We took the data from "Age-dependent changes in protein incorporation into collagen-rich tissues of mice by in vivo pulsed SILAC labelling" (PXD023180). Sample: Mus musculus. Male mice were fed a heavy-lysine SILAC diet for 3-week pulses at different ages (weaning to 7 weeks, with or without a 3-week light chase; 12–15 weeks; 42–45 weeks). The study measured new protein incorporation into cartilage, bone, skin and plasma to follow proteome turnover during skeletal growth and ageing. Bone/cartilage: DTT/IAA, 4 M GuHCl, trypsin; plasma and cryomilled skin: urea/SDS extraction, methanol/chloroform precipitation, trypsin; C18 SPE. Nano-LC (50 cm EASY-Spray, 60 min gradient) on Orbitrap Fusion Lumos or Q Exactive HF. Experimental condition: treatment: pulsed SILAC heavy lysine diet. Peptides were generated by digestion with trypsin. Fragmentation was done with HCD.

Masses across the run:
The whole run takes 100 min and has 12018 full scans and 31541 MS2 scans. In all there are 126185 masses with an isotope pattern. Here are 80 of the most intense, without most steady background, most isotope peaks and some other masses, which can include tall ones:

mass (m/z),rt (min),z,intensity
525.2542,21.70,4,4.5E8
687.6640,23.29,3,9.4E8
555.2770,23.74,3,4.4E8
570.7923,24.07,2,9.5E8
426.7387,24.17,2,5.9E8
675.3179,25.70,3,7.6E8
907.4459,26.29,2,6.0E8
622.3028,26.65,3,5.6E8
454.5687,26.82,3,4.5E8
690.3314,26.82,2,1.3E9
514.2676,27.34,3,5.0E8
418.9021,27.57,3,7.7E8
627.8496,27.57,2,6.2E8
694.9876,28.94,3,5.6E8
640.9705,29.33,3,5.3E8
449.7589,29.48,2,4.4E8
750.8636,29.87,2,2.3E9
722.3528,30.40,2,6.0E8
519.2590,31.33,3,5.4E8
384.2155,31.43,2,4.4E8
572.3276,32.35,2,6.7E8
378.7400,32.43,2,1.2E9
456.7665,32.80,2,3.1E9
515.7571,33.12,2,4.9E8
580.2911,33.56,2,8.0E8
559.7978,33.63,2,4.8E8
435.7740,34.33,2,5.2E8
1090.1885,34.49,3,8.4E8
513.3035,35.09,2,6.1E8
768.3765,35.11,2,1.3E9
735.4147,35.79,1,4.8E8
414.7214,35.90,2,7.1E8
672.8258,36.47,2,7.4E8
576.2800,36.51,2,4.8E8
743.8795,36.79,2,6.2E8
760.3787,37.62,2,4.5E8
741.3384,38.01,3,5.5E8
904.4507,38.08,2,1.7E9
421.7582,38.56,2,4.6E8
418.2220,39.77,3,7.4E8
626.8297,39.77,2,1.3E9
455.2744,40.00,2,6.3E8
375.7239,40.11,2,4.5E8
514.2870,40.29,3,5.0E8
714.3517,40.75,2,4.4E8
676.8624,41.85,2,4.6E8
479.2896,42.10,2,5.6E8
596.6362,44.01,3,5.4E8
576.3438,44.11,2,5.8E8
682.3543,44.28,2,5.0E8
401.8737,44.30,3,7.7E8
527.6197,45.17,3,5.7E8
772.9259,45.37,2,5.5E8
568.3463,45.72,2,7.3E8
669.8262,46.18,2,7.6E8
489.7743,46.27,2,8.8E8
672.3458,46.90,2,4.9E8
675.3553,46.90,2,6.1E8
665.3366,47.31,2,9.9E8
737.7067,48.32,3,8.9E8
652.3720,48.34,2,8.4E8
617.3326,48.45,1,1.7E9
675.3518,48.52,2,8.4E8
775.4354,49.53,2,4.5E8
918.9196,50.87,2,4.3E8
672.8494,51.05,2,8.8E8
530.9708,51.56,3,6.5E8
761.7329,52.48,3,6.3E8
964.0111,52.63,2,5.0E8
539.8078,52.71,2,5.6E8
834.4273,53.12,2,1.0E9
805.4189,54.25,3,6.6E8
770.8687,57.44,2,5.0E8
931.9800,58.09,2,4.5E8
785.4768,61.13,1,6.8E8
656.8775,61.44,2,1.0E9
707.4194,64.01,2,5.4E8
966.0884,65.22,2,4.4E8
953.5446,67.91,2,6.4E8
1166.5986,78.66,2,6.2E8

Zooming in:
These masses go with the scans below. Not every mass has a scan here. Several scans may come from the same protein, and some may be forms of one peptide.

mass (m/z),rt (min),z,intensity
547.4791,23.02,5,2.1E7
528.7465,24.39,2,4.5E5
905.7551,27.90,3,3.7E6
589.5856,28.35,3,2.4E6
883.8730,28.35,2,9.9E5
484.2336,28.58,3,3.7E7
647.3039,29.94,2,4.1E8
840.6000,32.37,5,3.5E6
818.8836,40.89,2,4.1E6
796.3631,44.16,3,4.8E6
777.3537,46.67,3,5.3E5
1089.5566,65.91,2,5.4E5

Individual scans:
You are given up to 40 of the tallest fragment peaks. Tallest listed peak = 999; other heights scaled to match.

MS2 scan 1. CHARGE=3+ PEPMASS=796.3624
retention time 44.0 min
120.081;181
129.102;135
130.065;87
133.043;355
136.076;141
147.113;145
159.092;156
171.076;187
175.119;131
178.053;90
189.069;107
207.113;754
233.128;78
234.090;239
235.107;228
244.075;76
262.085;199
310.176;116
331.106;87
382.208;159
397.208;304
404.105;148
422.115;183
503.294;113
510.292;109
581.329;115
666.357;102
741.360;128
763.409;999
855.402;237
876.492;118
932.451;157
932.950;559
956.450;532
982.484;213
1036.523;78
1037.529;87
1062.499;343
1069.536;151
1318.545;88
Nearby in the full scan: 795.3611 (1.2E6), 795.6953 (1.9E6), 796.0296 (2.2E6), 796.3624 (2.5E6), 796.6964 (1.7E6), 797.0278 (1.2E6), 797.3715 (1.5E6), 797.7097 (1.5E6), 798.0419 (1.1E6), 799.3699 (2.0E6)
Ion assignments: 147.113 is y1 +K, 310.176 is y2 +Y, 397.208 is y3 +S, 510.292 is y4 +L, 581.329 is y5 +A, 741.360 is y6 +C[Carbamidomethyl], 855.402 is y7 +N, 956.450 is y8 +T, 1069.536 is y9 +I, 235.107 is b2 +SF, 1318.545 is b12, 129.102 is y1-H2O, 207.113 is a2, 120.081 is imm. F, 133.043 is imm. C(cam), 136.076 is imm. Y
Rank 1: SFSTYDKDTDSAITNC[Carbamidomethyl]ALSYK
Reliability: 99%
From: Tenascin (Tnc, Q80YX1)

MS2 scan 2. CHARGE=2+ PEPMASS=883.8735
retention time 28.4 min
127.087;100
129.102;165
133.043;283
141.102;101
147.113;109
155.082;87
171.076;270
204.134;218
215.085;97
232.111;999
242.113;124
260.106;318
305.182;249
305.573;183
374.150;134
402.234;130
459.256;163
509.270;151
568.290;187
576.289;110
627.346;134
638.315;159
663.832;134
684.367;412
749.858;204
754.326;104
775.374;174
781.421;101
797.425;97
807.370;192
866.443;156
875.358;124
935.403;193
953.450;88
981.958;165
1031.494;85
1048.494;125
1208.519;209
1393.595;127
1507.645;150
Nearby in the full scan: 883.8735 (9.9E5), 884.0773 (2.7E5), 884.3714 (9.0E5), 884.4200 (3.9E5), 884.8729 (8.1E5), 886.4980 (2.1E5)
Ion assignments: 147.113 is y1 +K, 204.134 is y2 +G, 305.182 is y3 +T, 509.270 is y5 +GF, 638.315 is y6 +E, 775.374 is y7 +H, 935.403 is y8 +C[Carbamidomethyl], 1048.494 is y9 +I, 1208.519 is y10 +C[Carbamidomethyl], 1393.595 is y12 +GQ, 1507.645 is y13 +N, 754.326 is y13 2+, 260.106 is b2 +C[Carbamidomethyl]V, 374.150 is b3 +N, 129.102 is y1-H2O, 133.043 is a1, 232.111 is a2, 875.358 is precursor-NH3 2+
Rank 1: C[Carbamidomethyl]VNGQC[Carbamidomethyl]IC[Carbamidomethyl]HEGFTGK
Reliability: 99%
From: Tenascin (Tnc, Q80YX1)

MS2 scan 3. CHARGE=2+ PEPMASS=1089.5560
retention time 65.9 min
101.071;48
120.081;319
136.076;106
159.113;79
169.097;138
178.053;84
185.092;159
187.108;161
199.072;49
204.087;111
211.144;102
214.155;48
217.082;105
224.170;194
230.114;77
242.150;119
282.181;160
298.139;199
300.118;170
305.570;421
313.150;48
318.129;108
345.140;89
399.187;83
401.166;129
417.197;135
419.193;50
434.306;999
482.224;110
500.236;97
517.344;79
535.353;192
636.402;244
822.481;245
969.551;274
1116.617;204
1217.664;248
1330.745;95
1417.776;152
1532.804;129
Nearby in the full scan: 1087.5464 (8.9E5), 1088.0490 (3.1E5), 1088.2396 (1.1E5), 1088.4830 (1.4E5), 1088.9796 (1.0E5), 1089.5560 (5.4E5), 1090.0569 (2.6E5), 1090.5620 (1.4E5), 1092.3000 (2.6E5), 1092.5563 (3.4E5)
Ion assignments: 224.170 is y2 +AK[Label:13C(6)], 434.306 is y4 +PL, 535.353 is y5 +T, 636.402 is y6 +T, 822.481 is y7 +W, 969.551 is y8 +F, 1116.617 is y9 +F, 1217.664 is y10 +T, 1330.745 is y11 +L, 1417.776 is y12 +S, 1532.804 is y13 +D, 187.108 is b2 +VS, 417.197 is b4 +ET, 517.344 is y5-H2O, 169.097 is b2-H2O, 298.139 is b3-H2O, 399.187 is b4-H2O, 500.236 is b5-H2O, 159.113 is a2, 199.072 is int(SE-H2O), 211.144 is int(PL), 217.082 is int(SE), 230.114 is int(TQ), 282.181 is int(PLA), 300.118 is int(SET-H2O), 318.129 is int(SET), 345.140 is int(TQD), 101.071 is imm. Q, 120.081 is imm. F
Rank 1: VSETTQDSLTFFWTTPLAK[Label:13C(6)]
Reliability: 99%
From: Tenascin (Tnc, Q80YX1)

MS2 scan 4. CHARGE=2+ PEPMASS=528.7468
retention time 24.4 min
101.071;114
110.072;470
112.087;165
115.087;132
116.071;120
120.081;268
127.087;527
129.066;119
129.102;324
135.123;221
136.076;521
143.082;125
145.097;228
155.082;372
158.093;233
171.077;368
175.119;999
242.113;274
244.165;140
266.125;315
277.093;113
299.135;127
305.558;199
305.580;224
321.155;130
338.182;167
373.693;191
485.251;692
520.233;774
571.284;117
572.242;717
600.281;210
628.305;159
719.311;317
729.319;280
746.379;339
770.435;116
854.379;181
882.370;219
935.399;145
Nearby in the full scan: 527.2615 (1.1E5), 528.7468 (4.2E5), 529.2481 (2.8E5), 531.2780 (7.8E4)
Ion assignments: 175.119 is y1 +R, 338.182 is y2 +Y, 485.251 is y3 +F, 600.281 is y4 +D, 729.319 is y5 +E, 572.242 is b5, 719.311 is b6 +F, 882.370 is b7 +Y, 158.093 is y1-NH3, 321.155 is y2-NH3, 854.379 is a7, 520.233 is precursor-NH3 2+, 112.087 is imm. R-NH3, 120.081 is imm. F, 136.076 is imm. Y
Rank 1: NGREDFYR
Reliability: 99%
From: Tenascin (Tnc, Q80YX1)

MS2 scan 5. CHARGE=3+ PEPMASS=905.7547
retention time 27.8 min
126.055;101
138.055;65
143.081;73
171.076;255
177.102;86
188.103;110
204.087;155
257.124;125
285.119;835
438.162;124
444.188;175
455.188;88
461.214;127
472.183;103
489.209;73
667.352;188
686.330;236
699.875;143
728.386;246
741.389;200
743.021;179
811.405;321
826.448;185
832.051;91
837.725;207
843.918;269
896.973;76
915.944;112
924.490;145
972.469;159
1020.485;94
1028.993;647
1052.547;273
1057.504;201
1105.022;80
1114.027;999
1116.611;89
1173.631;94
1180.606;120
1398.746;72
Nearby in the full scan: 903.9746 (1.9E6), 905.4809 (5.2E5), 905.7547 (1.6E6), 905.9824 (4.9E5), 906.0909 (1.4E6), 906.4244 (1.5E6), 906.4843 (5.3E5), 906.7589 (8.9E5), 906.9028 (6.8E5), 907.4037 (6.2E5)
Ion assignments: 667.352 is y7, 811.405 is y9 +GS, 924.490 is y10 +I, 1052.547 is y12 +GA, 1180.606 is y13 +Q, 843.918 is y19 2+, 915.944 is y21 2+ +GS, 972.469 is y22 2+ +P[Oxidation], 1028.993 is y23 2+ +P[Oxidation], 1057.504 is y24 2+ +G, 1114.027 is y25 2+ +P[Oxidation], 837.725 is y28 3+ +P[Oxidation]GN, 489.209 is b5, 1020.485 is y23-NH3 2+, 1105.022 is y25-H2O 2+, 472.183 is b5-NH3, 177.102 is a2, 461.214 is a5, 143.081 is int(AA), 171.076 is int(P[Oxidation]G), 257.124 is int(QGA), 285.119 is int(P[Oxidation]GN), 455.188 is int(P[Oxidation]GNP[Oxidation]G)
Rank 1: GFP[Oxidation]GNP[Oxidation]GP[Oxidation]P[Oxidation]GSP[Oxidation]GAAGHQGAIGSP[Oxidation]GPAGPR
Reliability: 35%
From: Collagen alpha-1(III) chain (Col3a1, P08121), if the peptide is right

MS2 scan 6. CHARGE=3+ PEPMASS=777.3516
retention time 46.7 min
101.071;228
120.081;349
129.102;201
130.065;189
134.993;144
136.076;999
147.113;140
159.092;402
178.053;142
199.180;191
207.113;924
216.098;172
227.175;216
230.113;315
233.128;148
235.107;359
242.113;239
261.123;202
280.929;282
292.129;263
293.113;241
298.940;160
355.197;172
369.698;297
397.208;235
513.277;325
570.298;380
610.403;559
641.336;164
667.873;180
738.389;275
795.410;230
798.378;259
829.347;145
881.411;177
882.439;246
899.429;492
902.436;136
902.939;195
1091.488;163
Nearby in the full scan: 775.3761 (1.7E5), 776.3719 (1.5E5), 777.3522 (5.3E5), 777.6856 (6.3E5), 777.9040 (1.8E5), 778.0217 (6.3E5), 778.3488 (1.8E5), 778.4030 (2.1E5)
Relative to scan 1, this peptide measures about 57.03 Da lighter. The peaks in common include scan 1's b2, y1 and y3. Moved by the same mass: that scan's y7 to 798.378, y8 to 899.429.
Ion assignments: 147.113 is y1 +K, 397.208 is y3 +SY, 798.378 is y7, 899.429 is y8 +T, 235.107 is b2 +SF, 129.102 is y1-H2O, 881.411 is y8-H2O, 207.113 is a2, 120.081 is imm. F, 136.076 is imm. Y
Rank 1: SFSTYDKDTDSAITNCALSYK
Reliability: 90%
From: Tenascin (Tnc, Q80YX1)

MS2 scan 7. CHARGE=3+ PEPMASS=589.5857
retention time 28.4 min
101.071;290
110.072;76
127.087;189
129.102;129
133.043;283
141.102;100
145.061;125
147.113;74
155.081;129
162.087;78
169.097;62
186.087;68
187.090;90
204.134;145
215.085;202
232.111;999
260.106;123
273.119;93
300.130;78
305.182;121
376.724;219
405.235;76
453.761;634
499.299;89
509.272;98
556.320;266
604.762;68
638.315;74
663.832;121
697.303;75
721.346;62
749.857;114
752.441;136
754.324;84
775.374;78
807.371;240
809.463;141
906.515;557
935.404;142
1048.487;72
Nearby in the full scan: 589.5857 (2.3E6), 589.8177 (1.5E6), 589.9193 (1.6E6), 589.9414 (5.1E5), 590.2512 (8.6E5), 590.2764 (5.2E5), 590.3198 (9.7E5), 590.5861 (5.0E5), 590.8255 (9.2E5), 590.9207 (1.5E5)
Same neutral mass as scan 2, in a different charge state and at about the same time. Recurring here: scan 2's y2, y3, y5, y6, y7, y8, y9 and y13 2+.
Ion assignments: 147.113 is y1 +K, 204.134 is y2 +G, 305.182 is y3 +T, 509.272 is y5 +GF, 638.315 is y6 +E, 775.374 is y7 +H, 935.404 is y8 +C[Carbamidomethyl], 1048.487 is y9 +I, 604.762 is y10 2+ +C[Carbamidomethyl], 697.303 is y12 2+ +GQ, 754.324 is y13 2+ +N, 260.106 is b2 +C[Carbamidomethyl]V, 129.102 is y1-H2O, 133.043 is a1, 232.111 is a2, 300.130 is int(NGQ), 101.071 is imm. Q, 110.072 is imm. H
Rank 1: C[Carbamidomethyl]VNGQC[Carbamidomethyl]IC[Carbamidomethyl]HEGFTGK
Reliability: 99%
From: Tenascin (Tnc, Q80YX1)
Likely interfering peptide: SGQPGPVGPAGVR, charge 2, m/z 589.82; its peaks: 145.061 is b2, 273.119 is b3, 499.299 is y5, 556.320 is y6, 752.441 is y8, 809.463 is y9, 906.515 is y10

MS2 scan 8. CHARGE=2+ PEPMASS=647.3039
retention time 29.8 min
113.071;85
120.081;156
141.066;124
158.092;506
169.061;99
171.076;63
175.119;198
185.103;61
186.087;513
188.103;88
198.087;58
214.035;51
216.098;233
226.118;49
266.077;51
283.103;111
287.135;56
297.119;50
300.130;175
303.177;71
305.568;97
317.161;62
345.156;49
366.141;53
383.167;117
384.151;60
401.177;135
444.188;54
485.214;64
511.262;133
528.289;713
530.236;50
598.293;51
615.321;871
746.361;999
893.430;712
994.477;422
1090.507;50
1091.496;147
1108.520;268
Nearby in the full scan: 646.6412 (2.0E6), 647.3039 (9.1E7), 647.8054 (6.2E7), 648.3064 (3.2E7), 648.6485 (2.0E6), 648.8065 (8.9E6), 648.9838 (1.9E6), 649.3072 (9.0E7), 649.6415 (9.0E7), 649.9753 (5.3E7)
Ion assignments: 175.119 is y1 +R, 303.177 is y2 +Q, 528.289 is y4 +PQ, 615.321 is y5 +S, 746.361 is y6 +M, 893.430 is y7 +F, 994.477 is y8 +T, 1108.520 is y9 +N, 186.087 is b2 +NA, 300.130 is b3 +N, 401.177 is b4 +T, 511.262 is y4-NH3, 598.293 is y5-NH3, 1090.507 is y9-H2O, 1091.496 is y9-NH3, 169.061 is b2-NH3, 283.103 is b3-NH3, 383.167 is b4-H2O, 384.151 is b4-NH3, 530.236 is b5-H2O, 158.092 is a2, 188.103 is int(NT-CO), 198.087 is int(NT-H2O), 216.098 is int(NT), 226.118 is int(PQ), 287.135 is int(ANT), 444.188 is int(MSPQ), 120.081 is imm. F
Rank 1: NANTFMSPQQR
Reliability: 99%
From: Matrix Gla protein (Mgp, P19788)

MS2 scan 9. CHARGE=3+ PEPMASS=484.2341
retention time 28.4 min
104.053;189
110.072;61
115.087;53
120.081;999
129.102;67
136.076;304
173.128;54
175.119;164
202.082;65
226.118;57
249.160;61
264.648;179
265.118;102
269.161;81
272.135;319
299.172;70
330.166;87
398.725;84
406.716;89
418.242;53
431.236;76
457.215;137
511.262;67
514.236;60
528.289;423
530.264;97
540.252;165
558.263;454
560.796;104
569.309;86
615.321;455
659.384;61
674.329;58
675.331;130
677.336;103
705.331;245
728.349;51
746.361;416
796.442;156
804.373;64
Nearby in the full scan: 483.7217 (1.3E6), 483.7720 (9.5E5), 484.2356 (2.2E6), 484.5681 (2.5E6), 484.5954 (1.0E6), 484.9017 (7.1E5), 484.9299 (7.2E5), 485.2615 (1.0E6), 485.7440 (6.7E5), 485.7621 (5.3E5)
Compared with scan 8, this peptide measures about 157.09 Da heavier. Recurring here: that scan's y1, y4, y5 and y6. Moved by the same mass: that scan's b3 to 457.215 (b4 here), b4 to 558.263 (b5 here).
Ion assignments: 175.119 is y1 +R, 431.236 is y3 +QQ, 528.289 is y4 +P, 264.648 is y4 2+, 615.321 is y5 +S, 746.361 is y6 +M, 272.135 is b2 +RN[Deamidated], 457.215 is b4 +AN, 558.263 is b5 +T, 705.331 is b6 +F, 511.262 is y4-NH3, 728.349 is y6-H2O, 540.252 is b5-H2O, 530.264 is a5, 677.336 is a6, 226.118 is int(PQ), 104.053 is imm. M, 120.081 is imm. F
Rank 1: RN[Deamidated]ANTFMSPQQR
Reliability: 85%
Alternatives: RNAN[Deamidated]TFMSPQQR (15%)
The peaks do not settle the modification site.
From: Matrix Gla protein (Mgp, P19788)

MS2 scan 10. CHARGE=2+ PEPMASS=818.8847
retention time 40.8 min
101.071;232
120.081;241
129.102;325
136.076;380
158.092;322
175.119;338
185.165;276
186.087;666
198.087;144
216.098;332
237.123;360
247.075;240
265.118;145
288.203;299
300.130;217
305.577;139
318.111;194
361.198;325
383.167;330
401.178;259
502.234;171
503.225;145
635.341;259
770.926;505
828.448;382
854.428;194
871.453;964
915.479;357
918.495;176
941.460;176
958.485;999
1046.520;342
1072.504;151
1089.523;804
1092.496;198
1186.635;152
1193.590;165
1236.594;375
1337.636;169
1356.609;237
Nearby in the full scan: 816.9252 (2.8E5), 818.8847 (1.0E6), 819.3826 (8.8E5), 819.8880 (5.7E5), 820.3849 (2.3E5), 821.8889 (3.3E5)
Relative to scan 8, the neutral mass is about 343.16 Da heavier. Recurring here: scan 8's b2, b3, b4 and y1. Moved by the same mass: that scan's y4 to 871.453 (y6 here), y5 to 958.485 (y7 here), y6 to 1089.523 (y8 here), y7 to 1236.594 (y9 here), y8 to 1337.636 (y10 here).
Ion assignments: 175.119 is y1 +R, 361.198 is y2 +W, 871.453 is y6, 958.485 is y7 +S, 1089.523 is y8 +M, 1236.594 is y9 +F, 1337.636 is y10 +T, 186.087 is b2 +NA, 300.130 is b3 +N, 401.178 is b4 +T, 854.428 is y6-NH3, 941.460 is y7-NH3, 1072.504 is y8-NH3, 383.167 is b4-H2O, 158.092 is a2, 198.087 is int(NT-H2O), 216.098 is int(NT), 101.071 is imm. Q, 120.081 is imm. F
Rank 1: NANTFMSPQQR[Deamidated]WR
Reliability: 80%
From: Matrix Gla protein (Mgp, P19788), if the peptide is right

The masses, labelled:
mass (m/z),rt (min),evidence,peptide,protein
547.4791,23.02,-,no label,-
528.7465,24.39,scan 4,NGREDFYR,Tnc
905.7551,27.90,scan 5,GFP[Oxidation]GNP[Oxidation]GP[Oxidation]P[Oxidation]GSP[Oxidation]GAAGHQGAIGSP[Oxidation]GPAGPR (only a guess),"Col3a1, if the peptide is right"
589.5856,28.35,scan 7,C[Carbamidomethyl]VNGQC[Carbamidomethyl]IC[Carbamidomethyl]HEGFTGK,Tnc
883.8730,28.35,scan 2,C[Carbamidomethyl]VNGQC[Carbamidomethyl]IC[Carbamidomethyl]HEGFTGK,Tnc
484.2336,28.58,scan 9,RN[Deamidated]ANTFMSPQQR (site uncertain),Mgp
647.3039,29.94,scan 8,NANTFMSPQQR,Mgp
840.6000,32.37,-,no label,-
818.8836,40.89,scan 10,NANTFMSPQQR[Deamidated]WR (uncertain),"Mgp, if the peptide is right"
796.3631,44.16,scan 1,SFSTYDKDTDSAITNC[Carbamidomethyl]ALSYK,Tnc
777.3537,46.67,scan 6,SFSTYDKDTDSAITNCALSYK,Tnc
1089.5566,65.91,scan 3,VSETTQDSLTFFWTTPLAK[Label:13C(6)],Tnc

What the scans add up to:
- Scans 1, 2, 3, 4, 6 and 7: 4 peptides of Tenascin (Tnc, Q80YX1). These scans cover residues 542-556, 993-1011, 1940-1947 and 2030-2050 of its 2110 residues.
- Scans 8 and 9: 2 peptides of Matrix Gla protein (Mgp, P19788). These scans cover residues 38-49 of its 104 residues. Scan 10 may belong here too.